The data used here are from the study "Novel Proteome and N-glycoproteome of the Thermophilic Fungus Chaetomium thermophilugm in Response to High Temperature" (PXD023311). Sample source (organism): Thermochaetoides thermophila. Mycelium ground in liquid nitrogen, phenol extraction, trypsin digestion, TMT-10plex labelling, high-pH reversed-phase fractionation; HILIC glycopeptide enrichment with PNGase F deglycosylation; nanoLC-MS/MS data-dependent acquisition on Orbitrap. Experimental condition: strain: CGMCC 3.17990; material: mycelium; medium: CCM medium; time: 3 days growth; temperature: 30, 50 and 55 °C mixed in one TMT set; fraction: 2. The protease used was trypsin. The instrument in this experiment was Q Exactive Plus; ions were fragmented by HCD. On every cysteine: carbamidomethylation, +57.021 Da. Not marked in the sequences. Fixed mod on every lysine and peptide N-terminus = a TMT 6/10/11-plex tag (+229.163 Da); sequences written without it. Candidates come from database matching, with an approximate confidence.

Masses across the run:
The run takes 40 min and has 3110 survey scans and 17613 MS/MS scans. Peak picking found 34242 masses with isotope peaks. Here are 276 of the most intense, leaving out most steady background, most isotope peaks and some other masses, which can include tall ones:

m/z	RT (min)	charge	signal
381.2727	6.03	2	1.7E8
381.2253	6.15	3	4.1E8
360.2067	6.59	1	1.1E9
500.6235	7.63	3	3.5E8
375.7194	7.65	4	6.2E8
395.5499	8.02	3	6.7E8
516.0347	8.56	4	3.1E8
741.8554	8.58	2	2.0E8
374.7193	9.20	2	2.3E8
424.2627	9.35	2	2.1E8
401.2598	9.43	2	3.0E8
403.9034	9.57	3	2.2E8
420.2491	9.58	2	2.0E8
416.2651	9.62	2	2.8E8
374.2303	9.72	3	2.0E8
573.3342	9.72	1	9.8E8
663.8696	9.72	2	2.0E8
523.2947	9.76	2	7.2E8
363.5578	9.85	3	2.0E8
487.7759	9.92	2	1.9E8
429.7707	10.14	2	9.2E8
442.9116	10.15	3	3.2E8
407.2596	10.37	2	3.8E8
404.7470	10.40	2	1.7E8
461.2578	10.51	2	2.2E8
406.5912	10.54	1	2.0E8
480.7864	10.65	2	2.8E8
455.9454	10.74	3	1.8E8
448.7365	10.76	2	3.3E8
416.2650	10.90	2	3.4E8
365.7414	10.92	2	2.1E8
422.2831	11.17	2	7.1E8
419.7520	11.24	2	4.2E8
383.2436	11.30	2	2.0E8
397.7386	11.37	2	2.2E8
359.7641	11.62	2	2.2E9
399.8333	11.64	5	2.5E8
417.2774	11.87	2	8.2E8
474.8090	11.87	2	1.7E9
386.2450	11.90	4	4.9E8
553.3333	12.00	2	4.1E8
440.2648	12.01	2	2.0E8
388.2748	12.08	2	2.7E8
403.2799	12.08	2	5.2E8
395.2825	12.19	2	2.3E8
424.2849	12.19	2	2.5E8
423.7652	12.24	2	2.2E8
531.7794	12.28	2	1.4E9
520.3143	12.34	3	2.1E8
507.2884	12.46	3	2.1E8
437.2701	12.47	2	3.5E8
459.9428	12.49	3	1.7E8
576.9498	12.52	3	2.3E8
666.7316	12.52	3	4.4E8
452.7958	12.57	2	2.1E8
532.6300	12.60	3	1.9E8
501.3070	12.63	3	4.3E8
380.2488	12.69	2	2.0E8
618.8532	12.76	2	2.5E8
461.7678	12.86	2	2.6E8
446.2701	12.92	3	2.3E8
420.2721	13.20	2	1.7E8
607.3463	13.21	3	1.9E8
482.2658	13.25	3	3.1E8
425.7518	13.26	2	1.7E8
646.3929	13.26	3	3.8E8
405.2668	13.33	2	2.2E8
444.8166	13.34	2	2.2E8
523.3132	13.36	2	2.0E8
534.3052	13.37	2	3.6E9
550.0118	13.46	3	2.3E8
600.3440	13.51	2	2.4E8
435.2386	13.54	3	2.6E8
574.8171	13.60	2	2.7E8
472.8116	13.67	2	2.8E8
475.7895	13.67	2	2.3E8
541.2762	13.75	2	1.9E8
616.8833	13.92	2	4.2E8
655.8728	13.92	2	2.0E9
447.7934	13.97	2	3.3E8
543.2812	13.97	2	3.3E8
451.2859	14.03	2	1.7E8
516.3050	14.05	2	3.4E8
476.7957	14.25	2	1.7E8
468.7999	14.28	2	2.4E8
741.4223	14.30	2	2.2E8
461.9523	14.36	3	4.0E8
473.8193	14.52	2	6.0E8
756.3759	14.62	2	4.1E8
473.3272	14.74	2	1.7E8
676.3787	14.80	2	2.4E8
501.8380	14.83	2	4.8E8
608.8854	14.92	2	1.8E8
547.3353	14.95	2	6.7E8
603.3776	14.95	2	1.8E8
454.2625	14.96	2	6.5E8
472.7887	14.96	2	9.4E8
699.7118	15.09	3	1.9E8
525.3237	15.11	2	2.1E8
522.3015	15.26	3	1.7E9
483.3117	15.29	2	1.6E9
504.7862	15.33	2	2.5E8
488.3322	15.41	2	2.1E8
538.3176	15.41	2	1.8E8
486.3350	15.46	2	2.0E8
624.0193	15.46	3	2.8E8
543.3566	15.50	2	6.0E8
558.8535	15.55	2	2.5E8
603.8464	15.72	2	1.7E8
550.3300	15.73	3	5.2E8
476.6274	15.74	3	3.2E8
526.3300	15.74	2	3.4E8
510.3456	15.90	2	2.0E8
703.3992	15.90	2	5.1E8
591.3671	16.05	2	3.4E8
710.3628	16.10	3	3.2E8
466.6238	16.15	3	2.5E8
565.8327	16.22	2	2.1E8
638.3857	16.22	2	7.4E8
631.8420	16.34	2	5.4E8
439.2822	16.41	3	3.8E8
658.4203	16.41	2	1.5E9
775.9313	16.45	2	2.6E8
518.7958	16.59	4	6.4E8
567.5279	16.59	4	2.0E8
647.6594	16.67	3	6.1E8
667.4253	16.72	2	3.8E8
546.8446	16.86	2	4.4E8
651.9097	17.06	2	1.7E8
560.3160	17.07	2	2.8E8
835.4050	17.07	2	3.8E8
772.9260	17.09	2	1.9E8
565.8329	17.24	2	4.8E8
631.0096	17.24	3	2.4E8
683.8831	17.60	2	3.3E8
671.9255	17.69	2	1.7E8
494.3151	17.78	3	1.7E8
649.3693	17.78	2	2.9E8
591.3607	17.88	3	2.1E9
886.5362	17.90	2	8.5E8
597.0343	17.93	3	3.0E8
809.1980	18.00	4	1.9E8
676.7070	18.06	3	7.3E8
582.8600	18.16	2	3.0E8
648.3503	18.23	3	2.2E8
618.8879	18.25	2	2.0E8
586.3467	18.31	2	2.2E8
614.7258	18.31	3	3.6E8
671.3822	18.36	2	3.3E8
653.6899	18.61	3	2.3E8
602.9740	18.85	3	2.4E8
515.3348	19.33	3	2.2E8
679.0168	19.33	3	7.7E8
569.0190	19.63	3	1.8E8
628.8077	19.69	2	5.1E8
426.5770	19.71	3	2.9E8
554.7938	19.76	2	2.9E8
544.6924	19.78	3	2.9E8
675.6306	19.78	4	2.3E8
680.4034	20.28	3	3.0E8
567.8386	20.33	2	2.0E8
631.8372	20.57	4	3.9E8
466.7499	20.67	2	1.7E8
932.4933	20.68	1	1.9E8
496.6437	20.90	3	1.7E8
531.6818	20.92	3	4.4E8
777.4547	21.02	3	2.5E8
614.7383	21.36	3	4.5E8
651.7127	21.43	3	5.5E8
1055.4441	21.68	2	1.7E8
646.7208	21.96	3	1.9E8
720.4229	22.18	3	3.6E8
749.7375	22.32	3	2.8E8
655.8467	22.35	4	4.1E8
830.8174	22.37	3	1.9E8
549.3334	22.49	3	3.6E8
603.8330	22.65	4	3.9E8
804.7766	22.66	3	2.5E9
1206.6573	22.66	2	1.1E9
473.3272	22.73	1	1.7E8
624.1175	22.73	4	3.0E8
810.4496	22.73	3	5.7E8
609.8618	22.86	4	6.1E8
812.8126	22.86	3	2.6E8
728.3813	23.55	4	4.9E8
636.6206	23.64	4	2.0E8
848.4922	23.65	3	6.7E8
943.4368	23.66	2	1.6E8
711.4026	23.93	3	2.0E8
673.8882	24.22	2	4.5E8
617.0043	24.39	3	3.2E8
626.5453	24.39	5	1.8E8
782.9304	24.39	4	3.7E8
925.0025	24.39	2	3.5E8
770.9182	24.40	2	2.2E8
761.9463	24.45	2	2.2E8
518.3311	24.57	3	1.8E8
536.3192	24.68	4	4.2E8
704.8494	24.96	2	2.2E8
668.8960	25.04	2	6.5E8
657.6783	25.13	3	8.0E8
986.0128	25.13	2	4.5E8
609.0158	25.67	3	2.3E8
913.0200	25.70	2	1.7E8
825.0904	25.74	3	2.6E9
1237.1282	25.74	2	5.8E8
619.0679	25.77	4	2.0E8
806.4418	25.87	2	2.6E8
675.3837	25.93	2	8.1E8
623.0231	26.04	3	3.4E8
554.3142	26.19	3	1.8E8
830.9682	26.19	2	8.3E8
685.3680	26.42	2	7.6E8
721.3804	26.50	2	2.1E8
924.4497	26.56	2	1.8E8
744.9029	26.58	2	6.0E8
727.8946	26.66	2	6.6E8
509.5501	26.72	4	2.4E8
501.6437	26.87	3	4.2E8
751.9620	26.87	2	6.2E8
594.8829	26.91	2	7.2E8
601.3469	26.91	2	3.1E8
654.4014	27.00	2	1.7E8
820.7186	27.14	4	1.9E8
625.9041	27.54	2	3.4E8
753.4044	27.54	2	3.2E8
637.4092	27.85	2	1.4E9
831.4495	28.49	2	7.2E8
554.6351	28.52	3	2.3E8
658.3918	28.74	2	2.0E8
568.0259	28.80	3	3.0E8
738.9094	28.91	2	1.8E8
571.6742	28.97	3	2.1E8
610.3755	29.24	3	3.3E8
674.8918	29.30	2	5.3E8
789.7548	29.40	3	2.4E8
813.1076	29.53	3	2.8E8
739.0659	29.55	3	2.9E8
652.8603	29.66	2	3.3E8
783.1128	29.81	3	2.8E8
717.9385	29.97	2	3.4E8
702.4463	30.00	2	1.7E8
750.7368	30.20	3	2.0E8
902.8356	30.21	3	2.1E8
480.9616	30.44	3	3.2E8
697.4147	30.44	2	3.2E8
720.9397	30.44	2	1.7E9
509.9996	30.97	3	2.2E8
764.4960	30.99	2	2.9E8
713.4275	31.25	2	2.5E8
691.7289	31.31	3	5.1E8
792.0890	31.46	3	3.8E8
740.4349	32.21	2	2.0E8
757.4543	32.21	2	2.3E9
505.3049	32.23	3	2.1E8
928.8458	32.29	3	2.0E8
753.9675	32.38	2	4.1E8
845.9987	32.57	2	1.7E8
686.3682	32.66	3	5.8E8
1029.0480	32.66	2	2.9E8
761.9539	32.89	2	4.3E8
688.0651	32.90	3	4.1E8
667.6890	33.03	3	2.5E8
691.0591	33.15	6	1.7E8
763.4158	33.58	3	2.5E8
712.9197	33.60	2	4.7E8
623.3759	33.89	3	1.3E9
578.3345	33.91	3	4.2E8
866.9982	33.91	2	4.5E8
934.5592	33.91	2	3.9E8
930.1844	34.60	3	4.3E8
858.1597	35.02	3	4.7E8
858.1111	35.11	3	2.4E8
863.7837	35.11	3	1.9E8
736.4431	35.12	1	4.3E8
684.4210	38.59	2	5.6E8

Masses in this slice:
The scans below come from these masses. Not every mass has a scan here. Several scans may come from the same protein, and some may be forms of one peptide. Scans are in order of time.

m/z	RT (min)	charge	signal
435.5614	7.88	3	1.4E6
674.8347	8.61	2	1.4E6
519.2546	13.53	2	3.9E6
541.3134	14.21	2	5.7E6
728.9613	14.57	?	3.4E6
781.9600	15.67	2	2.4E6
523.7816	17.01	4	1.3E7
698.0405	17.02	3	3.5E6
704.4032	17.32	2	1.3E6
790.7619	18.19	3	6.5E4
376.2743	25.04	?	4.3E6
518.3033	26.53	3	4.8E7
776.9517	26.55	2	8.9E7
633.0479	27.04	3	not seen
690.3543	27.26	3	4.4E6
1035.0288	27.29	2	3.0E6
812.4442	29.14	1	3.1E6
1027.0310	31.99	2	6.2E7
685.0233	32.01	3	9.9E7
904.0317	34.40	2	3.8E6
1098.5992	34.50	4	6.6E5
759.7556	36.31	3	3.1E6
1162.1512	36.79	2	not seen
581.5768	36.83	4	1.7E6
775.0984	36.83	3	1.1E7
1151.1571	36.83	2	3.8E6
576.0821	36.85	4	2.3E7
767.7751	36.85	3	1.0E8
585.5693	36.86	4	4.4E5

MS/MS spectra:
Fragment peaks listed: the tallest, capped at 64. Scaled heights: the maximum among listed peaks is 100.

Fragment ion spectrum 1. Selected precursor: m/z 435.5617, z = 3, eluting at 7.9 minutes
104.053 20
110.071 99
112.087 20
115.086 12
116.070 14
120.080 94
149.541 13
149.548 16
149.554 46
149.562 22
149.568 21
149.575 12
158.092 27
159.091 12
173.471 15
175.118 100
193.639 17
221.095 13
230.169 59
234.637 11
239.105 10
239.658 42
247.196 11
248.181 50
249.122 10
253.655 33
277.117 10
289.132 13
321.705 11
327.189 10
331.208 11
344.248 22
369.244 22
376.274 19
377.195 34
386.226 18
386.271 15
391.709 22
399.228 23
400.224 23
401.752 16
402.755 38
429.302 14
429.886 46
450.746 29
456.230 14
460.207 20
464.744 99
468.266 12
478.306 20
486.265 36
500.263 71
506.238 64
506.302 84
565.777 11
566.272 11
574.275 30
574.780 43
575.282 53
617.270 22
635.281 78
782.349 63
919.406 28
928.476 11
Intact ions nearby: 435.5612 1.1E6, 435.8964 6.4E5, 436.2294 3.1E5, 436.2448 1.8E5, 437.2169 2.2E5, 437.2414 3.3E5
Sequence: RHFEEAMR
Match probability: 0.99
From: Putative cell division control protein (CTHT_0027280, G0S6Y2, Chaetomium thermophilum)
Peak assignments: 104.053: imm(M), 110.071: imm(H), 112.087: imm(R-17), 120.080: imm(F), 158.092: y1-17, 175.118: y1, 193.639: b1^2, 230.169: intact tag, 249.122: int(FE-28), 253.655: b2-17^2, 277.117: int(FE), 289.132: y2-17, 327.189: b3-17^2, 377.195: y3, 386.271: b1, 391.709: b4-17^2, 400.224: b4^2, 429.886: p-17^3, 456.230: b5-17^2, 460.207: y7^2, 464.744: b5^2, 500.263: b6^2, 506.238: y4, 506.302: b2-17, 565.777: b7^2, 617.270: y5-18, 635.281: y5, 782.349: y6, 919.406: y7, 928.476: b5

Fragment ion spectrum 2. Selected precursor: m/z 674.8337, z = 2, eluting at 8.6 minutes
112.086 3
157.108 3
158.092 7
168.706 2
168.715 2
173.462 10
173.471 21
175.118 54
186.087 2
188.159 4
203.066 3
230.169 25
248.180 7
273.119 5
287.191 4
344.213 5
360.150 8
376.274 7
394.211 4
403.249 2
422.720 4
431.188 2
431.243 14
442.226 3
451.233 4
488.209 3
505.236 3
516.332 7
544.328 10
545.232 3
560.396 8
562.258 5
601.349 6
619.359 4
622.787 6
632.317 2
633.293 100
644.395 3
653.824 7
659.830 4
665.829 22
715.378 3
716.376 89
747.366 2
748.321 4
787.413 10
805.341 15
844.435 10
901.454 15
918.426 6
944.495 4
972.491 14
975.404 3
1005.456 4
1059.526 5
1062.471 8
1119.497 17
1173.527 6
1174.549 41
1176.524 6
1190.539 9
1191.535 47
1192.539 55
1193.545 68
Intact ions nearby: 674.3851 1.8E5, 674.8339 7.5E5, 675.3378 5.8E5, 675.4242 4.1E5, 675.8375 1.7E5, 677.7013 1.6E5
Sequence: GGSIGDAGGASDR
Match probability: 0.99
From: Putative cell division control protein (CTHT_0027280, G0S6Y2, Chaetomium thermophilum)
Peak assignments: 112.086: imm(R-17), 157.108: y1-18, 158.092: y1-17, 175.118: y1, 186.087: int(AGG), 203.066: int(SD), 230.169: intact tag, 273.119: y2-17, 287.191: b1, 344.213: b2, 360.150: y3-17, 403.249: a3, 431.188: y4-17, 431.243: b3, 488.209: y5-17, 505.236: y5, 516.332: a4, 544.328: b4, 545.232: y6-17, 562.258: y6, 601.349: b5, 633.293: y7, 665.829: p-18^2, 716.376: b6, 748.321: y8, 787.413: b7, 805.341: y9, 844.435: b8, 901.454: b9, 918.426: y10, 944.495: a10, 972.491: b10, 1005.456: y11, 1059.526: b11, 1062.471: y12, 1174.549: b12

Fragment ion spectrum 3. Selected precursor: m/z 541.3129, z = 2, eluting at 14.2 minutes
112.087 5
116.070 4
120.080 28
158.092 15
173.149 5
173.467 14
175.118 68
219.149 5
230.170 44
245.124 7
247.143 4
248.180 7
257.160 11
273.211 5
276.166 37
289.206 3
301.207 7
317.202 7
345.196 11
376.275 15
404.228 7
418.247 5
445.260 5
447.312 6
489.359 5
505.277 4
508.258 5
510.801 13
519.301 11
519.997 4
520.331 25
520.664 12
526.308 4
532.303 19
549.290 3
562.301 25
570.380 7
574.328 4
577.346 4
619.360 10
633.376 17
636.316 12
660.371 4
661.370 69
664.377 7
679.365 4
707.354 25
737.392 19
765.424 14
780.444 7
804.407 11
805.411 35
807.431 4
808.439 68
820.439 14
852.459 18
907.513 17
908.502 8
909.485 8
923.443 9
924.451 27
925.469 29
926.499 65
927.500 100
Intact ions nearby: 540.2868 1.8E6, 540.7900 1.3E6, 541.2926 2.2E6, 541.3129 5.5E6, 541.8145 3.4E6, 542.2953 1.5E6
Sequence: STSGVFVR
Match probability: 0.99
From: Mucoidy inhibitor-like protein (CTHT_0030960, G0S473, Chaetomium thermophilum)
Peak assignments: 112.087: imm(R-17), 120.080: imm(F), 158.092: y1-17, 175.118: y1, 230.170: intact tag, 257.160: y2-17, 289.206: a1, 317.202: b1, 404.228: y3-17, 418.247: b2, 505.277: b3, 532.303: p-18^2, 562.301: b4, 577.346: y5, 633.376: a5, 661.370: b5, 664.377: y6, 765.424: y7, 780.444: a6, 808.439: b6, 907.513: b7

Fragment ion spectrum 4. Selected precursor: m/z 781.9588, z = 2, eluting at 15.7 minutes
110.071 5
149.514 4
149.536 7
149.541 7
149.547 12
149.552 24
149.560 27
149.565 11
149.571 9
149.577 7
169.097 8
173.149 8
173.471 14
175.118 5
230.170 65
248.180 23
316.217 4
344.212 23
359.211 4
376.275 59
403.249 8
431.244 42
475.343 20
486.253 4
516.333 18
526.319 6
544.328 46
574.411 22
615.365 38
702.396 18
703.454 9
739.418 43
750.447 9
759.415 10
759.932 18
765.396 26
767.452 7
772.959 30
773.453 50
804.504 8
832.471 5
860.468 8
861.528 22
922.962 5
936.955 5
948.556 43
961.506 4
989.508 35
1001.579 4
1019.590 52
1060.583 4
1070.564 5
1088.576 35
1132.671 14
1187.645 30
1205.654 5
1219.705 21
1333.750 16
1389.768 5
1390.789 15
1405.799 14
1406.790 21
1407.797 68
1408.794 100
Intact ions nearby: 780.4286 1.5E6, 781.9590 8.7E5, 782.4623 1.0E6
Sequence: NSIASGTEVVK
Match probability: 0.99
From: Mucoidy inhibitor-like protein (CTHT_0030960, G0S473, Chaetomium thermophilum)
Peak assignments: 230.170: intact tag, 316.217: a1, 344.212: b1, 376.275: y1, 403.249: a2, 431.244: b2, 475.343: y2, 516.333: a3, 526.319: b3-18, 544.328: b3, 574.411: y3, 615.365: b4, 702.396: b5, 703.454: y4, 759.415: b6, 772.959: p-18^2, 773.453: p-17^2, 804.504: y5, 832.471: a7, 860.468: b7, 861.528: y6, 948.556: y7, 989.508: b8, 1001.579: y8-18, 1019.590: y8, 1060.583: a9, 1070.564: b9-18, 1088.576: b9, 1132.671: y9, 1187.645: b10, 1219.705: y10

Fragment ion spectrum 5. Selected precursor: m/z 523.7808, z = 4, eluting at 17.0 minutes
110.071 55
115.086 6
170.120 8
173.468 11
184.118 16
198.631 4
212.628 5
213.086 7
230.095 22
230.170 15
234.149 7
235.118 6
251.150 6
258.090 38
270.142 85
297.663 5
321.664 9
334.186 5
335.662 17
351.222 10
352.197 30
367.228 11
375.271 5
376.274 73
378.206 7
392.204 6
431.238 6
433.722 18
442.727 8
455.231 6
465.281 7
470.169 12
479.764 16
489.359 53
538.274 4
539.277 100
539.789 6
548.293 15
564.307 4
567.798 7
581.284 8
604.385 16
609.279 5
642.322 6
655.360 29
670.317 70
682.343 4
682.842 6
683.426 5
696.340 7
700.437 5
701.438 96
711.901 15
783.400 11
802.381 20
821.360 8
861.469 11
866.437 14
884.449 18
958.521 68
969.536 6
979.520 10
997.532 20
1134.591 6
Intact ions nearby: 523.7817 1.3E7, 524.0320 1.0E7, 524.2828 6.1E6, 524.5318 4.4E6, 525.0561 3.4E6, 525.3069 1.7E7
Sequence: HGDMITIHPCPDIK
Match probability: 0.99
From: Putative cell division control protein (CTHT_0027280, G0S6Y2, Chaetomium thermophilum)
Peak assignments: 110.071: imm(H), 184.118: b1^2, 212.628: b2^2, 213.086: int(PD), 230.095: int(PC-28), 230.170: intact tag, 235.118: int(HP), 251.150: int(IH), 258.090: int(PC), 270.142: b3^2, 334.186: int(TIH-18), 335.662: b4^2, 351.222: y4^2, 352.197: int(TIH), 367.228: b1, 376.274: y1, 392.204: b5^2, 431.238: y5^2, 433.722: b6-18^2, 442.727: b6^2, 465.281: int(ITIH), 470.169: int(PCPD), 479.764: y6^2, 489.359: y2, 539.277: b3, 548.293: y7^2, 567.798: b8^2, 604.385: y3, 642.322: a4, 655.360: y9^2, 670.317: b4, 683.426: y4-18, 696.340: b10^2, 701.438: y4, 711.901: y10^2, 783.400: b5, 802.381: b12^2, 861.469: y5, 866.437: b6-18, 884.449: b6, 958.521: y6, 969.536: a7, 979.520: b7-18, 997.532: b7, 1134.591: b8

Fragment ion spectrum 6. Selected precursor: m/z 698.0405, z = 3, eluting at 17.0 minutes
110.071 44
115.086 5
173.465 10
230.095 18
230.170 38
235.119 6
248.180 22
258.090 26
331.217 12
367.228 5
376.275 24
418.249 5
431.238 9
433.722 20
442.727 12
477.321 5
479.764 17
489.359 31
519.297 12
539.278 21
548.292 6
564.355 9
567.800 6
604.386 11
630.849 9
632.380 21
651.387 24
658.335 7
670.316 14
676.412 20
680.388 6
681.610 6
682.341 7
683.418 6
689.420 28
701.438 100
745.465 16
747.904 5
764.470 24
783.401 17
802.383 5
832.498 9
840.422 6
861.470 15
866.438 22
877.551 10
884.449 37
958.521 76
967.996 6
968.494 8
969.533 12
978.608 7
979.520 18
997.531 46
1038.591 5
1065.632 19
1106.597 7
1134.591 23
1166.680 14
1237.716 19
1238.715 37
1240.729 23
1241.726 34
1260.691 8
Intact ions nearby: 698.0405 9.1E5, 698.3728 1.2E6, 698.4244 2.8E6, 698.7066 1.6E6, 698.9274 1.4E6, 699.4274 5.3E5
Same neutral mass as scan 5, at another charge and at about the same time. The peaks in common include that scan's y2, y3, y4, y5, y5^2, y6, y6^2 and y7^2.
Sequence: HGDMITIHPCPDIK
Match probability: 0.99
From: Putative cell division control protein (CTHT_0027280, G0S6Y2, Chaetomium thermophilum)
Peak assignments: 110.071: imm(H), 230.095: int(PC-28), 230.170: intact tag, 235.119: int(HP), 258.090: int(PC), 367.228: b1, 376.275: y1, 431.238: y5^2, 433.722: b6-18^2, 442.727: b6^2, 479.764: y6^2, 489.359: y2, 539.278: b3, 548.292: y7^2, 567.800: b8^2, 604.386: y3, 670.316: b4, 701.438: y4, 783.401: b5, 802.383: b12^2, 861.470: y5, 866.438: b6-18, 884.449: b6, 958.521: y6, 969.533: a7, 979.520: b7-18, 997.531: b7, 1106.597: a8, 1134.591: b8
Likely also present: TSTILSSTK/2 at m/z 698.43, with 418.249: b2, 477.321: y2, 519.297: b3, 564.355: y3, 632.380: b4, 651.387: y4, 745.465: b5, 764.470: y5, 832.498: b6, 877.551: y6, 978.608: y7, 1065.632: y8

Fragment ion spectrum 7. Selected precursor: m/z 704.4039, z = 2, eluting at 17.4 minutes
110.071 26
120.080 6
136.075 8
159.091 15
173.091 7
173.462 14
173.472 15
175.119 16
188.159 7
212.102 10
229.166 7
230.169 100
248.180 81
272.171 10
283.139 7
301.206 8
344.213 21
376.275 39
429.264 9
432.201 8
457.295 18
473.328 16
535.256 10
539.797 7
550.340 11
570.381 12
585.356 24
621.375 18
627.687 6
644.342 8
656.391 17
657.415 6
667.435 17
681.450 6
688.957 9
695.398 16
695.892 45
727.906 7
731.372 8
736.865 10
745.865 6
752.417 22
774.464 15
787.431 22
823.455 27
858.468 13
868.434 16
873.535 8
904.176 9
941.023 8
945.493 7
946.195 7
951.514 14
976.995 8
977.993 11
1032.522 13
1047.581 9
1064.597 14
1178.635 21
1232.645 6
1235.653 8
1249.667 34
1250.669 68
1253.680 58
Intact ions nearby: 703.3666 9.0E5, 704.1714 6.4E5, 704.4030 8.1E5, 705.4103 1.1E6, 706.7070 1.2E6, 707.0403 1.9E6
Sequence: NLQAMASSK
Match probability: 0.99
From: Uncharacterized protein (CTHT_0024420, G0S5D5, Chaetomium thermophilum)
Peak assignments: 230.169: intact tag, 344.213: b1, 376.275: y1, 457.295: b2, 550.340: y3, 585.356: b3, 621.375: y4, 656.391: b4, 695.398: p-18^2, 695.892: p-17^2, 752.417: y5, 787.431: b5, 823.455: y6, 858.468: b6, 945.493: b7, 951.514: y7, 1032.522: b8, 1047.581: y8-17, 1064.597: y8

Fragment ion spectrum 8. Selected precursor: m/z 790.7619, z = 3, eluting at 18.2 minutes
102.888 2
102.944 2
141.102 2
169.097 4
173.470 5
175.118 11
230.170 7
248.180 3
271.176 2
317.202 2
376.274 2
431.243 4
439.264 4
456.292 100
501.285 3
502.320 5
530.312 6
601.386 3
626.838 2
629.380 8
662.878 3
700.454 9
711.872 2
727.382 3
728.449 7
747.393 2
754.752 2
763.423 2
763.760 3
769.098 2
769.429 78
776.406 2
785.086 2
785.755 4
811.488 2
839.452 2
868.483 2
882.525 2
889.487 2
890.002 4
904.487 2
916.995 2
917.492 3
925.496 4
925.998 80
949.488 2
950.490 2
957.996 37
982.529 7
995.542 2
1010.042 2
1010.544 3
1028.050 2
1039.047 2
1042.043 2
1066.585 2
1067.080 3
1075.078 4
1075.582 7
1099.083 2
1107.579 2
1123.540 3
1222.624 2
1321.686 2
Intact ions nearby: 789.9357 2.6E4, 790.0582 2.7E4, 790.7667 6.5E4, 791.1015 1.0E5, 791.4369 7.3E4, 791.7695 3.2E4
Sequence: SNVVVM[Oxidation]AATNRPNSIDPALR
Match probability: 0.99
From: Putative cell division control protein (CTHT_0027280, G0S6Y2, Chaetomium thermophilum)
Peak assignments: 141.102: int(PA-28), 169.097: int(PA), 175.118: y1, 230.170: intact tag, 271.176: y2-17, 317.202: b1, 431.243: b2, 439.264: y4-17, 456.292: y4, 502.320: a3, 530.312: b3, 601.386: a4, 626.838: y11^2, 629.380: b4, 700.454: a5, 728.449: b5, 769.429: p-64^3, 785.086: p-17^3, 811.488: b6-64, 882.525: b7-64, 949.488: b16-17^2, 957.996: b16^2, 982.529: y9, 1042.043: b18^2

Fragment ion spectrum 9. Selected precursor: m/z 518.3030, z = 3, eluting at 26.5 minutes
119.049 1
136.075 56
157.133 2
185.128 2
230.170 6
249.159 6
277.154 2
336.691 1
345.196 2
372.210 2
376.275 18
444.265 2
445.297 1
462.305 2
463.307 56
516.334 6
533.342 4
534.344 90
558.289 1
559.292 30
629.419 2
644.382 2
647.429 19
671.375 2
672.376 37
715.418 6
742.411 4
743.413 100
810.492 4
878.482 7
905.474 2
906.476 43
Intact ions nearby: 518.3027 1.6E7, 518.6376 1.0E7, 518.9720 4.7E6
Sequence: DVDLAYIASK
Match probability: 0.99
From: Putative cell division control protein (CTHT_0027280, G0S6Y2, Chaetomium thermophilum)
Peak assignments: 136.075: imm(Y), 157.133: int(LA-28), 185.128: int(LA), 230.170: intact tag, 249.159: int(YI-28), 277.154: int(YI), 345.196: b1, 376.275: y1, 444.265: b2, 445.297: y2-18, 463.307: y2, 516.334: y3-18, 534.344: y3, 559.292: b3, 629.419: y4-18, 644.382: a4, 647.429: y4, 672.376: b4, 715.418: a5, 743.413: b5, 810.492: y5, 878.482: a6, 906.476: b6

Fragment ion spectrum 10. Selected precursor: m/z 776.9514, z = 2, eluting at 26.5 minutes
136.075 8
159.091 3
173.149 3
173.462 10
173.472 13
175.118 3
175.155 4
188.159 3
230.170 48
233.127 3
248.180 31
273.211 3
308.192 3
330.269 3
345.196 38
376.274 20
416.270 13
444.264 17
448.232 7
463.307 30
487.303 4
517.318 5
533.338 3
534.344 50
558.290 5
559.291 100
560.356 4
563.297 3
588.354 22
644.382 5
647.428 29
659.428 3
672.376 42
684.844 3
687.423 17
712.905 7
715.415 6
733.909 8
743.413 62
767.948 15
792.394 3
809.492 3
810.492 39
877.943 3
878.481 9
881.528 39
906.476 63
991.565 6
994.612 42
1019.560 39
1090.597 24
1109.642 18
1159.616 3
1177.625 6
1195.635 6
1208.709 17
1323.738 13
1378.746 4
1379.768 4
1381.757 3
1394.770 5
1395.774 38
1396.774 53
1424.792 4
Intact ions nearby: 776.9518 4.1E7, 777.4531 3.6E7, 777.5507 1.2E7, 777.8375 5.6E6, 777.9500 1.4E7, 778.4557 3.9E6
The same neutral mass as scan 9, at another charge and at about the same time. Shared peaks include scan 9's b4, b5, b6, y1, y2, y3, y4 and y5.
Sequence: DVDLAYIASK
Match probability: 0.99
From: Putative cell division control protein (CTHT_0027280, G0S6Y2, Chaetomium thermophilum)
Peak assignments: 136.075: imm(Y), 230.170: intact tag, 345.196: b1, 376.274: y1, 416.270: a2, 444.264: b2, 463.307: y2, 517.318: y3-17, 534.344: y3, 559.291: b3, 644.382: a4, 647.428: y4, 672.376: b4, 715.415: a5, 743.413: b5, 767.948: p-18^2, 810.492: y5, 878.481: a6, 881.528: y6, 906.476: b6, 991.565: a7, 994.612: y7, 1019.560: b7, 1090.597: b8, 1109.642: y8, 1159.616: b9-18, 1177.625: b9, 1208.709: y9

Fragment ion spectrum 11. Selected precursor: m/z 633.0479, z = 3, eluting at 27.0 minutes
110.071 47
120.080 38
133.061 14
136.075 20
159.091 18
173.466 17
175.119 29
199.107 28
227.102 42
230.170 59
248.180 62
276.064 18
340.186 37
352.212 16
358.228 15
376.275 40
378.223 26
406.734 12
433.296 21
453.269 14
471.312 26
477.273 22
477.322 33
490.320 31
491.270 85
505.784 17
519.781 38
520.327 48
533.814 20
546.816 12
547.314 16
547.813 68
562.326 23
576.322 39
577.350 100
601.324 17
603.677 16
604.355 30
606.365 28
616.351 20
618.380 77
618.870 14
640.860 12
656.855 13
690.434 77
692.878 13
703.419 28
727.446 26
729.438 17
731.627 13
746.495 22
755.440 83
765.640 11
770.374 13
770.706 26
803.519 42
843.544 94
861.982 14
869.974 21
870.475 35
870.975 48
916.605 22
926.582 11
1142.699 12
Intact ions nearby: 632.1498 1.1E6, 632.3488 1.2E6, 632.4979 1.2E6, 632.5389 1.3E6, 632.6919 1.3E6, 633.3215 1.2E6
Sequence: unknown

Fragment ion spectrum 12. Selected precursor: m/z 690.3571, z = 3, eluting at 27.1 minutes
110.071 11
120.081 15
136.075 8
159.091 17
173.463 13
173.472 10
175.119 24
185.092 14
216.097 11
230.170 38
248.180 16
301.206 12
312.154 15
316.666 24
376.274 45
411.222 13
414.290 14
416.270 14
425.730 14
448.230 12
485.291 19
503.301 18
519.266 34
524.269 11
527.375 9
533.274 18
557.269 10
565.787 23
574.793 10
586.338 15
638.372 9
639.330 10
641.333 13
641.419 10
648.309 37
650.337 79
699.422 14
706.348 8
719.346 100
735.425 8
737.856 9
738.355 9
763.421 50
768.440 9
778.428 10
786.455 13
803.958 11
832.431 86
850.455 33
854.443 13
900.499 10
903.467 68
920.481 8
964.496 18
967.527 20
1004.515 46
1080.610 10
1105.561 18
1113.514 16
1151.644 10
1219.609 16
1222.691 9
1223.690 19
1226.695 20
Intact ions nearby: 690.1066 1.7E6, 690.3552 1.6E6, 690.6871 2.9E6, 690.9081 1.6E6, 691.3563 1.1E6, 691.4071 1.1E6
Sequence: SVSM[Oxidation]LSNTTAIAEAWSR
Match probability: 0.99
From: Tubulin alpha chain (CTHT_0073290, G0SHT4, Chaetomium thermophilum)
Peak assignments: 159.091: imm(W), 175.119: y1, 216.097: int(NT), 230.170: intact tag, 416.270: b2, 448.230: y3, 485.291: b3-18, 503.301: b3, 519.266: y4, 586.338: b4-64, 648.309: y5, 650.337: b4, 699.422: b5-64, 719.346: y6, 735.425: a5, 763.421: b5, 786.455: b6-64, 832.431: y7, 850.455: b6, 900.499: b7-64, 903.467: y8, 964.496: b7, 1004.515: y9, 1105.561: y10, 1219.609: y11

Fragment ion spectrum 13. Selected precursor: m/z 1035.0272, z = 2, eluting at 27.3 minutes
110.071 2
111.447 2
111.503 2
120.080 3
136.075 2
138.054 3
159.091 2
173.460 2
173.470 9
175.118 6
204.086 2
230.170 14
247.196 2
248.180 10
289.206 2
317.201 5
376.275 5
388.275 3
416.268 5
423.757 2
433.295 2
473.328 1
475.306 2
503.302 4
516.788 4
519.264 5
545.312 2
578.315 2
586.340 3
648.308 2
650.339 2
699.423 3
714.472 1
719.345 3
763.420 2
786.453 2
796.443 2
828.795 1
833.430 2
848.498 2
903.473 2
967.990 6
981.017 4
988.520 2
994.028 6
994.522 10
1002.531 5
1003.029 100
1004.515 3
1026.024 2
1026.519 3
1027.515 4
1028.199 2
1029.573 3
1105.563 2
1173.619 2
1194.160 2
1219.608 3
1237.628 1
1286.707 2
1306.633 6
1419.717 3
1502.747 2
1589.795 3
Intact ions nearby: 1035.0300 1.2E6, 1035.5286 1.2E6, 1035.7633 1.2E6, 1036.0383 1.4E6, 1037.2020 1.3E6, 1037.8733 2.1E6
The same neutral mass as scan 12, in a different charge state and at about the same time. The peaks in common include scan 12's y1, y4, y5, y6, y8, y9, y10 and y11.
Sequence: SVSM[Oxidation]LSNTTAIAEAWSR
Match probability: 0.99
From: Tubulin alpha chain (CTHT_0073290, G0SHT4, Chaetomium thermophilum)
Peak assignments: 159.091: imm(W), 175.118: y1, 230.170: intact tag, 289.206: a1, 317.201: b1, 388.275: a2, 416.268: b2, 475.306: a3, 503.302: b3, 519.264: y4, 586.340: b4-64, 648.308: y5, 650.339: b4, 699.423: b5-64, 719.345: y6, 763.420: b5, 786.453: b6-64, 903.473: y8, 1003.029: p-64^2, 1004.515: y9, 1026.024: p-18^2, 1026.519: p-17^2, 1105.563: y10, 1219.608: y11, 1237.628: b10, 1286.707: b11-64, 1306.633: y12, 1419.717: y13, 1502.747: y14-64, 1589.795: y15-64

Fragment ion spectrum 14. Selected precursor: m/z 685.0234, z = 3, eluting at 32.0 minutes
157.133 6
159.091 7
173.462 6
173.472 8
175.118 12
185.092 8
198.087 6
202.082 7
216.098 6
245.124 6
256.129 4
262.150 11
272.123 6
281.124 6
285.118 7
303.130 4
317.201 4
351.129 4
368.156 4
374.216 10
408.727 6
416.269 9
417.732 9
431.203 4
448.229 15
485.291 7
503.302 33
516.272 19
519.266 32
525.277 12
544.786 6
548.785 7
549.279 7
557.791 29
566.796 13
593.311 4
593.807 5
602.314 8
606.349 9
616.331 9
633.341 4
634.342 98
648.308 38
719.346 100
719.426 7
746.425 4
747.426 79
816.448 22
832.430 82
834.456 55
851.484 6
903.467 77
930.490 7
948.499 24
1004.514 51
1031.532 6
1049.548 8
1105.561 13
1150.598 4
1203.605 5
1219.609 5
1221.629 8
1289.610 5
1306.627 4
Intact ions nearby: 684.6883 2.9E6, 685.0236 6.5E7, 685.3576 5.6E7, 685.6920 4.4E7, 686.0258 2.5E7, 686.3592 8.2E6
Compared with scan 13, the neutral mass is about 15.99 Da lighter. The peaks in common include that scan's y4, y5, y6, y8, y9, y10, y11 and y12. Shifted by that mass: scan 13's b4 to 634.342, b5 to 747.426, b10 to 1221.629.
Sequence: SVSMLSNTTAIAEAWSR
Match probability: 0.99
From: Tubulin alpha chain (CTHT_0073290, G0SHT4, Chaetomium thermophilum)
Peak assignments: 159.091: imm(W), 175.118: y1, 198.087: int(NT-18), 202.082: int(SN), 216.098: int(NT), 245.124: y2-17, 262.150: y2, 272.123: int(AEA), 285.118: int(SNT-18), 303.130: int(SNT), 317.201: b1, 416.269: b2, 431.203: y3-17, 448.229: y3, 485.291: b3-18, 503.302: b3, 519.266: y4, 606.349: a4, 616.331: b4-18, 634.342: b4, 648.308: y5, 719.346: y6, 719.426: a5, 747.426: b5, 816.448: b6-18, 832.430: y7, 834.456: b6, 903.467: y8, 930.490: b7-18, 948.499: b7, 1004.514: y9, 1031.532: b8-18, 1049.548: b8, 1105.561: y10, 1150.598: b9, 1219.609: y11, 1221.629: b10, 1289.610: y12-17, 1306.627: y12

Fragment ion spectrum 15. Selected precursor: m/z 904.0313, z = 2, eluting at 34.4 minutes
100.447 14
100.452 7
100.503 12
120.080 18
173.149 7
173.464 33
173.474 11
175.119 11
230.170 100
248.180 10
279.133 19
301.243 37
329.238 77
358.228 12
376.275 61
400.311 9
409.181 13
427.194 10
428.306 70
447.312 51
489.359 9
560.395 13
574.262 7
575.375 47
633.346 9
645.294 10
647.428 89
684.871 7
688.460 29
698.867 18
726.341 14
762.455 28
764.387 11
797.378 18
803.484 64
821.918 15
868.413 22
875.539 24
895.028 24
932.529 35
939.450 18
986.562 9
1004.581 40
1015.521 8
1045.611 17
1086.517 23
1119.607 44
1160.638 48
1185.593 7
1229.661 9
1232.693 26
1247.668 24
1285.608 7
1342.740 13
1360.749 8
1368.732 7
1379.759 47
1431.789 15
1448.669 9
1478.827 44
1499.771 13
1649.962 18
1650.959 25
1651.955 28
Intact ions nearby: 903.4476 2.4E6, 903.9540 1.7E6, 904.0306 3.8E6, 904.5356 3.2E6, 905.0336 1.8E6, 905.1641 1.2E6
Sequence: VVFLDELDSIAK
Match probability: 0.99
From: Putative cell division control protein (CTHT_0027280, G0S6Y2, Chaetomium thermophilum)
Peak assignments: 120.080: imm(F), 230.170: intact tag, 301.243: a1, 329.238: b1, 376.275: y1, 400.311: a2, 428.306: b2, 447.312: y2, 560.395: y3, 575.375: b3, 647.428: y4, 688.460: b4, 762.455: y5, 803.484: b5, 875.539: y6, 895.028: p-18^2, 932.529: b6, 986.562: y7-18, 1004.581: y7, 1045.611: b7, 1119.607: y8, 1160.638: b8, 1229.661: b9-18, 1232.693: y9, 1247.668: b9, 1342.740: b10-18, 1360.749: b10, 1379.759: y10, 1431.789: b11, 1478.827: y11

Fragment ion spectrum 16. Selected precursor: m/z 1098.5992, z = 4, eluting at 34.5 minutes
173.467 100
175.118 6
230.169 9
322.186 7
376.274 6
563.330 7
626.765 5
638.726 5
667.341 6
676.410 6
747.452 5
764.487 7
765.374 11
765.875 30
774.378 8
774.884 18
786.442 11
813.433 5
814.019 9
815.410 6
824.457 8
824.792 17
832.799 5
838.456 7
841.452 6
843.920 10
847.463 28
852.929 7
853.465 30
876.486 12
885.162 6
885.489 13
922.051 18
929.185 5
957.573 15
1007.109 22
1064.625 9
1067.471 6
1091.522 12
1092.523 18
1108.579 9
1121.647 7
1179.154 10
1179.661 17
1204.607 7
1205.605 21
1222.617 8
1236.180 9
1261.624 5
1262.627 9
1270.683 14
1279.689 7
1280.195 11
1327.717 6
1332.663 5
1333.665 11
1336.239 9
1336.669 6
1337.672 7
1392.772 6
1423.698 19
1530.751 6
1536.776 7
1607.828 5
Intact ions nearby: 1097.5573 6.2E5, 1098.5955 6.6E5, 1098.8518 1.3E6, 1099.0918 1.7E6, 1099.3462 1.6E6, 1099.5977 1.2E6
Sequence: KKPNQLMVTDAVNDDNSIIALSNNTMEALQLFR
Match probability: 0.99
From: Putative cell division control protein (CTHT_0027280, G0S6Y2, Chaetomium thermophilum)
Peak assignments: 175.118: y1, 230.169: intact tag, 322.186: y2, 563.330: y4, 638.726: b11^3, 676.410: y5, 747.452: y6, 764.487: b7^2, 786.442: b15^3, 814.019: b8^2, 824.457: b16^3, 824.792: b16^3 M+1, 853.465: b17^3, 876.486: y7, 922.051: b10^2, 957.573: b11^2, 1007.109: b12^2, 1108.579: y9, 1121.647: b14^2, 1179.154: b15^2, 1179.661: b15^2 M+1, 1204.607: y10-18, 1205.605: y10-17, 1222.617: y10, 1236.180: b16^2, 1270.683: b17-18^2, 1279.689: b17^2, 1280.195: b17^2 M+1, 1327.717: b18-17^2, 1332.663: y24^2, 1336.239: b18^2, 1336.669: y11, 1337.672: y11 M+1, 1392.772: b19^2, 1423.698: y12, 1536.776: y13, 1607.828: y14

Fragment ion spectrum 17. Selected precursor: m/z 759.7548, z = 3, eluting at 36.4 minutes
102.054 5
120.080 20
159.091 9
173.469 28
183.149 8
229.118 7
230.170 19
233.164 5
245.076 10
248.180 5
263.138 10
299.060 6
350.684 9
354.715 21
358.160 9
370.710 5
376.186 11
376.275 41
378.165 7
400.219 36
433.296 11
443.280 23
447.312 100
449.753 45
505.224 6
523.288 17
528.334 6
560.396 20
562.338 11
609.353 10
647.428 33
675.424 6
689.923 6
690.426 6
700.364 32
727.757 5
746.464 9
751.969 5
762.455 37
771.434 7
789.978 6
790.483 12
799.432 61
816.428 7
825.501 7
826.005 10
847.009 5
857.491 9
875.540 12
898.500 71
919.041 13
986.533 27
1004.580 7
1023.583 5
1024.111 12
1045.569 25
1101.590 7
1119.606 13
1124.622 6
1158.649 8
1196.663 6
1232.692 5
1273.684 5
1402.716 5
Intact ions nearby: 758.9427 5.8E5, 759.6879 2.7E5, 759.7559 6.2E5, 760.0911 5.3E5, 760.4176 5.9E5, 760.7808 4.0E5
Against scan 15, the neutral mass is about 470.19 Da heavier. Recurring here: scan 15's y2, y3, y4, y5, y6, y7, y8 and y9. Moved by the same mass: that scan's b1 to 799.432 (b6 here), b2 to 898.500 (b7 here), b3 to 1045.569 (b8 here), b4 to 1158.649 (b9 here), b5 to 1273.684 (b10 here).
Sequence: AAAPCVVFLDELDSIAK
Match probability: 0.99
From: Putative cell division control protein (CTHT_0027280, G0S6Y2, Chaetomium thermophilum)
Peak assignments: 102.054: imm(E), 120.080: imm(F), 229.118: int(LD), 230.170: intact tag, 245.076: int(DE), 358.160: int(LDE), 376.186: int(FLD), 376.275: y1, 443.280: b3, 447.312: y2, 560.396: y3, 647.428: y4, 700.364: b5, 762.455: y5, 771.434: a6, 799.432: b6, 875.540: y6, 898.500: b7, 1004.580: y7, 1045.569: b8, 1101.590: y8-18, 1119.606: y8, 1158.649: b9, 1232.692: y9, 1273.684: b10, 1402.716: b11

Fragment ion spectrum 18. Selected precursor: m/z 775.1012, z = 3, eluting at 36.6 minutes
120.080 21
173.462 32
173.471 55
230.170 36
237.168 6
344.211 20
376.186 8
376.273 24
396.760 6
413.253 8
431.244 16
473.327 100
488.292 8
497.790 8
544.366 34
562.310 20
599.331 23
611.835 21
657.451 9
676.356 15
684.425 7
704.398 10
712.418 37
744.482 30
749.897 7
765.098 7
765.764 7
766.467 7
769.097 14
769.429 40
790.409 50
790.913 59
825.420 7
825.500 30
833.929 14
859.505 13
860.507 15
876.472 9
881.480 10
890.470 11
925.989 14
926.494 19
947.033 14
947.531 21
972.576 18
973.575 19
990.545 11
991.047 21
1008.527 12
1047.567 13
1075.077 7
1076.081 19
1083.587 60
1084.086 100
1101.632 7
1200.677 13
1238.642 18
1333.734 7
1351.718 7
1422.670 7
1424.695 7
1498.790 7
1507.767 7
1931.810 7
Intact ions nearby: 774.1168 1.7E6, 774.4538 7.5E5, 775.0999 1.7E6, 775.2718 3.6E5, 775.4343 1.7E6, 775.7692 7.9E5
Sequence: NSPAIIFIDEIDSIAPK with a sodium ion in place of a proton (+21.982 Da); the site is not settled
Match probability: 0.90
From: Putative cell division control protein (CTHT_0027280, G0S6Y2, Chaetomium thermophilum)
Peak assignments: 120.080: imm(F), 230.170: intact tag, 237.168: y2^2, 344.211: b1, 376.186: int(FID), 376.273: y1, 431.244: b2, 473.327: y2, 544.366: y3, 562.310: y8^2, 599.331: b4, 657.451: y4, 676.356: y10^2, 684.425: a5, 712.418: b5, 744.482: y5, 749.897: y11^2, 769.097: p-18^3, 769.429: p-17^3, 825.500: b6, 859.505: y6, 947.033: y15^2, 947.531: y15^2 M+1, 972.576: b7, 973.575: b7 M+1, 990.545: y16^2, 991.047: y16^2 M+1, 1200.677: b9, 1238.642: y9, 1333.734: y10-18, 1351.718: b10, 1498.790: y11

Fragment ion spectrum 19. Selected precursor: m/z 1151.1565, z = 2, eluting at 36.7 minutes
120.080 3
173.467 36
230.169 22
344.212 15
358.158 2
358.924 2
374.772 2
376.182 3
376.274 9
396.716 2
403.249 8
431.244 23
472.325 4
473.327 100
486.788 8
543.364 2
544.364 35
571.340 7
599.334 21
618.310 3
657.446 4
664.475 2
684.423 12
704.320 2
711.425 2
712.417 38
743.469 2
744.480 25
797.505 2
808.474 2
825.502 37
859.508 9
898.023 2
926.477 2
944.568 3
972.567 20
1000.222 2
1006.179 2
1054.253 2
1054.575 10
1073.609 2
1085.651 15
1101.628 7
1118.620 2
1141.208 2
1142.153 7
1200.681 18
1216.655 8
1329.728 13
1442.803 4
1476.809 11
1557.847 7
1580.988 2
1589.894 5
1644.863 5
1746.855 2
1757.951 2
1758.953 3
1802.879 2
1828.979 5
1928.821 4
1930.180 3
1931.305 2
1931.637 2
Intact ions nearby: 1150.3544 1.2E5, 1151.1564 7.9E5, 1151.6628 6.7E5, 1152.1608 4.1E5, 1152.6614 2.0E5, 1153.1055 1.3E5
Relative to scan 18, this peptide measures about 21.98 Da lighter. Recurring here: scan 18's b7, b9, y1, y2, y3, y4, y5 and y6. Moved by the same mass: that scan's b10 to 1329.728, y9 to 1216.655, y11 to 1476.809.
Sequence: NSPAIIFIDEIDSIAPK
Match probability: 0.99
From: Putative cell division control protein (CTHT_0027280, G0S6Y2, Chaetomium thermophilum)
Peak assignments: 120.080: imm(F), 230.169: intact tag, 344.212: b1, 358.158: int(IDE), 376.182: int(FID), 376.274: y1, 403.249: a2, 431.244: b2, 473.327: y2, 544.364: y3, 571.340: a4, 599.334: b4, 657.446: y4, 684.423: a5, 712.417: b5, 744.480: y5, 797.505: a6, 808.474: b6-17, 825.502: b6, 859.508: y6, 944.568: a7, 972.567: b7, 1085.651: b8, 1101.628: y8, 1142.153: p-18^2, 1200.681: b9, 1216.655: y9, 1329.728: b10, 1442.803: b11, 1476.809: y11, 1589.894: y12, 1644.863: b13, 1757.951: b14, 1758.953: b14 M+1, 1828.979: b15

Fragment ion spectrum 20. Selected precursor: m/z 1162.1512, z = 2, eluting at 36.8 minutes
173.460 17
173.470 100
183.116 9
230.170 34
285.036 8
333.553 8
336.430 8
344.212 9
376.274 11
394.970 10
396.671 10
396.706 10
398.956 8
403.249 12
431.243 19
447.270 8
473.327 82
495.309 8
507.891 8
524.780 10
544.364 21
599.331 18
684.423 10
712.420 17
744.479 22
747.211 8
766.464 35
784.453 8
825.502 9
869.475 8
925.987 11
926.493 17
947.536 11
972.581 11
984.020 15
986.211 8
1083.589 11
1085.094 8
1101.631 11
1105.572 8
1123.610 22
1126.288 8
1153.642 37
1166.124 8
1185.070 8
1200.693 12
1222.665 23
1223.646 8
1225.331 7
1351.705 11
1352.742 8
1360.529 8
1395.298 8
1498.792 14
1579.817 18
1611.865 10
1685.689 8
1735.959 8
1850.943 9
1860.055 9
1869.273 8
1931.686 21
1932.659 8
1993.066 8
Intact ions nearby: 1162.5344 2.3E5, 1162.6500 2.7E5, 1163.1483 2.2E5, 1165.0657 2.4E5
Same neutral mass as scan 18, at another charge and at about the same time. A modification may sit on another residue here, which would move the fragments between the two sites. Recurring here: scan 18's b5, b6, b10, y1, y2, y3, y5 and y11.
Sequence: NSPAIIFIDEIDSIAPK, carrying a sodium ion in place of a proton (+21.982 Da) at an undetermined site
Match probability: 0.90
From: Putative cell division control protein (CTHT_0027280, G0S6Y2, Chaetomium thermophilum)
Peak assignments: 230.170: intact tag, 344.212: b1, 376.274: y1, 403.249: a2, 431.243: b2, 473.327: y2, 544.364: y3, 599.331: b4, 684.423: a5, 712.420: b5, 744.479: y5, 825.502: b6, 1101.631: y8, 1153.642: p-17^2, 1222.665: b9, 1351.705: b10, 1498.792: y11, 1579.817: b12, 1611.865: y12

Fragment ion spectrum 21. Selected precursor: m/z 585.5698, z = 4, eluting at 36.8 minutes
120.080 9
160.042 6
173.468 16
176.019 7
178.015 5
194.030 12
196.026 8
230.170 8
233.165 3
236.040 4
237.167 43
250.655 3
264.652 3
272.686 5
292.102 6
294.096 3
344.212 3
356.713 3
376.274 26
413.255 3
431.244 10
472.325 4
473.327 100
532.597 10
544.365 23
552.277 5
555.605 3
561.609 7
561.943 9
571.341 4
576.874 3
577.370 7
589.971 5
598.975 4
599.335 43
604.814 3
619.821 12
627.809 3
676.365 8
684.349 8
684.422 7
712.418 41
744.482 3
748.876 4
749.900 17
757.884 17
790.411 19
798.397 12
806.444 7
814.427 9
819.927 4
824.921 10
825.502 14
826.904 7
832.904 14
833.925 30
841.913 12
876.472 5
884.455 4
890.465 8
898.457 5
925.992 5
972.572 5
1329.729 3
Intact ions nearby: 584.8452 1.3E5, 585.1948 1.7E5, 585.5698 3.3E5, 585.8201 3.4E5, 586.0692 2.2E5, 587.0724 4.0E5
Relative to scan 19, this peptide measures about 37.95 Da heavier. Recurring here: that scan's b4, b5, b6, b7, y1, y2, y3 and y5.
Sequence: NSPAIIFIDEIDSIAPK with a calcium ion in place of two protons (+37.947 Da) (unlocalised)
Match probability: 0.90
From: Putative cell division control protein (CTHT_0027280, G0S6Y2, Chaetomium thermophilum)
Peak assignments: 120.080: imm(F), 230.170: intact tag, 237.167: y2^2, 272.686: y3^2, 344.212: b1, 376.274: y1, 431.244: b2, 473.327: y2, 544.365: y3, 571.341: a4, 599.335: b4, 627.809: y9^2, 684.349: y10^2, 684.422: a5, 712.418: b5, 744.482: y5, 748.876: y11-18^2, 757.884: y11^2, 814.427: y12^2, 825.502: b6, 972.572: b7

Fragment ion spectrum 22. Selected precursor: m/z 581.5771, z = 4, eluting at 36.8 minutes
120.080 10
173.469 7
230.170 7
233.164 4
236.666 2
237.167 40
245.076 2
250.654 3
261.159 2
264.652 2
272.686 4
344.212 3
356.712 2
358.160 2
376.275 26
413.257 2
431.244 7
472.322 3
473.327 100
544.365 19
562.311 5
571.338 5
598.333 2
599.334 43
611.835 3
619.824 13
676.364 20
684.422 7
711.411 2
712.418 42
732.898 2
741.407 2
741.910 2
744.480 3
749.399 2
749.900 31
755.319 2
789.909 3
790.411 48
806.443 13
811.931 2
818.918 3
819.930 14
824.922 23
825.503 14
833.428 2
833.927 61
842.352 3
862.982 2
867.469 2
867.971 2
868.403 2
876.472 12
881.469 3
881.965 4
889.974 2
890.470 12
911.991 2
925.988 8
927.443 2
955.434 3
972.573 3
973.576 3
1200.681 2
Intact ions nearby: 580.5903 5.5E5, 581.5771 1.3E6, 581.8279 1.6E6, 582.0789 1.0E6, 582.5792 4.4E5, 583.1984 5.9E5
Same neutral mass as scan 18, at another charge and at about the same time. Shared peaks include that scan's y1, y2, y2^2, y3, y5, y8^2, y10^2 and y11^2.
Sequence: NSPAIIFIDEIDSIAPK plus a sodium ion in place of a proton (+21.982 Da), site not determined
Match probability: 0.90
From: Putative cell division control protein (CTHT_0027280, G0S6Y2, Chaetomium thermophilum)
Peak assignments: 120.080: imm(F), 230.170: intact tag, 233.164: int(IF-28), 237.167: y2^2, 261.159: int(IF), 272.686: y3^2, 344.212: b1, 376.275: y1, 431.244: b2, 473.327: y2, 544.365: y3, 562.311: y8^2, 571.338: a4, 599.334: b4, 619.824: y9^2, 676.364: y10^2, 684.422: a5, 712.418: b5, 744.480: y5, 749.900: y11^2, 806.443: y12^2, 825.503: b6, 862.982: y13^2, 972.573: b7, 973.576: b7 M+1, 1200.681: b9

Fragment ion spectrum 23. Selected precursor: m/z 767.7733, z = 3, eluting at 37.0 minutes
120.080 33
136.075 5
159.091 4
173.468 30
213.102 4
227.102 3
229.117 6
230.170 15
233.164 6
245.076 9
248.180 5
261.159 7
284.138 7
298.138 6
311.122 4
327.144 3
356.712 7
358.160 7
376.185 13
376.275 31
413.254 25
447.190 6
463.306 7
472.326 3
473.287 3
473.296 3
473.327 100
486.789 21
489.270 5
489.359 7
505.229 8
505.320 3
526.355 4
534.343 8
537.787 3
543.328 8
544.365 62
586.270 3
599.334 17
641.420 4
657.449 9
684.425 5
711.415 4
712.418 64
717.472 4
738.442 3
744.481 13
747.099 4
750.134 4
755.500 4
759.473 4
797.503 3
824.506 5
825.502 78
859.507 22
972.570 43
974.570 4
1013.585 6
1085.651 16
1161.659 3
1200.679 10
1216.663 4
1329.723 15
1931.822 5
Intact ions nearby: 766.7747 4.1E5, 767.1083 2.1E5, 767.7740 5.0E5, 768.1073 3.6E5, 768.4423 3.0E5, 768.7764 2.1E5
Same neutral mass as scan 19, at another charge and at about the same time. Shared peaks include that scan's b10, y1, y2, y3, y4, y5, y6 and y9.
Sequence: NSPAIIFIDEIDSIAPK
Match probability: 0.99
From: Putative cell division control protein (CTHT_0027280, G0S6Y2, Chaetomium thermophilum)
Peak assignments: 120.080: imm(F), 229.117: int(ID), 230.170: intact tag, 233.164: int(IF-28), 245.076: int(DE), 261.159: int(IF), 358.160: int(IDE), 376.185: int(FID), 376.275: y1, 473.327: y2, 489.270: int(IFID), 505.229: int(FIDE), 526.355: y3-18, 544.365: y3, 599.334: b4, 657.449: y4, 684.425: a5, 712.418: b5, 744.481: y5, 797.503: a6, 825.502: b6, 859.507: y6, 972.570: b7, 1085.651: b8, 1200.679: b9, 1216.663: y9, 1329.723: b10

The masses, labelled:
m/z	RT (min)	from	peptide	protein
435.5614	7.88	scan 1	RHFEEAMR	Putative cell division control protein (G0S6Y2)
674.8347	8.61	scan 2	GGSIGDAGGASDR	Putative cell division control protein (G0S6Y2)
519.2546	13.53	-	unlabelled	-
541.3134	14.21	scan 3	STSGVFVR	Mucoidy inhibitor-like protein (G0S473)
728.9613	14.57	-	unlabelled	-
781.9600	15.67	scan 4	NSIASGTEVVK	Mucoidy inhibitor-like protein (G0S473)
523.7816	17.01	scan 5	HGDMITIHPCPDIK	Putative cell division control protein (G0S6Y2)
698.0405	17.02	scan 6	HGDMITIHPCPDIK	Putative cell division control protein (G0S6Y2)
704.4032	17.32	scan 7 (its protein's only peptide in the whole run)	NLQAMASSK	Uncharacterized protein (G0S5D5) (rests on one peptide)
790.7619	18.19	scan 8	SNVVVM[Oxidation]AATNRPNSIDPALR	Putative cell division control protein (G0S6Y2)
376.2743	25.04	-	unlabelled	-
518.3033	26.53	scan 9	DVDLAYIASK	Putative cell division control protein (G0S6Y2)
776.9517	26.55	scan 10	DVDLAYIASK	Putative cell division control protein (G0S6Y2)
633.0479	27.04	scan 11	unlabelled	-
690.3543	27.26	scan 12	SVSM[Oxidation]LSNTTAIAEAWSR	Tubulin alpha chain (G0SHT4)
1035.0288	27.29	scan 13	SVSM[Oxidation]LSNTTAIAEAWSR	Tubulin alpha chain (G0SHT4)
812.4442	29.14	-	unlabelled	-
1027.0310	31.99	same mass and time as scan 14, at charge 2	SVSMLSNTTAIAEAWSR	Tubulin alpha chain (G0SHT4)
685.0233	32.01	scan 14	SVSMLSNTTAIAEAWSR	Tubulin alpha chain (G0SHT4)
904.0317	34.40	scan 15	VVFLDELDSIAK	Putative cell division control protein (G0S6Y2)
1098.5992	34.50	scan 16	KKPNQLMVTDAVNDDNSIIALSNNTMEALQLFR	Putative cell division control protein (G0S6Y2)
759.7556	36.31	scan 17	AAAPCVVFLDELDSIAK	Putative cell division control protein (G0S6Y2)
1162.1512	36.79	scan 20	NSPAIIFIDEIDSIAPK + a sodium ion in place of a proton (+21.982 Da) (site open)	Putative cell division control protein (G0S6Y2)
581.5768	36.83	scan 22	NSPAIIFIDEIDSIAPK with a sodium ion in place of a proton (+21.982 Da) (unlocalised)	Putative cell division control protein (G0S6Y2)
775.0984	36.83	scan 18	NSPAIIFIDEIDSIAPK, carrying a sodium ion in place of a proton (+21.982 Da) at an undetermined site	Putative cell division control protein (G0S6Y2)
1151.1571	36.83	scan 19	NSPAIIFIDEIDSIAPK	Putative cell division control protein (G0S6Y2)
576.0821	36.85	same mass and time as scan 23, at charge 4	NSPAIIFIDEIDSIAPK	Putative cell division control protein (G0S6Y2)
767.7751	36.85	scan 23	NSPAIIFIDEIDSIAPK	Putative cell division control protein (G0S6Y2)
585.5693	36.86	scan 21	NSPAIIFIDEIDSIAPK with a calcium ion in place of two protons (+37.947 Da); the site is not settled	Putative cell division control protein (G0S6Y2)

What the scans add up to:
- Scans 1, 2, 5, 6, 8, 9, 10, 15, 16, 17, 18, 19, 20, 21, 22 and 23: 9 peptides of Putative cell division control protein (CTHT_0027280, G0S6Y2, Chaetomium thermophilum). These scans cover residues 37-69, 112-125, 312-328, 355-374, 585-601, 604-616, 686-695 and 752-759 of its 819 residues.
- Scans 3 and 4: 2 peptides of Mucoidy inhibitor-like protein (CTHT_0030960, G0S473, Chaetomium thermophilum). These scans cover residues 277-287 and 661-668 of its 784 residues.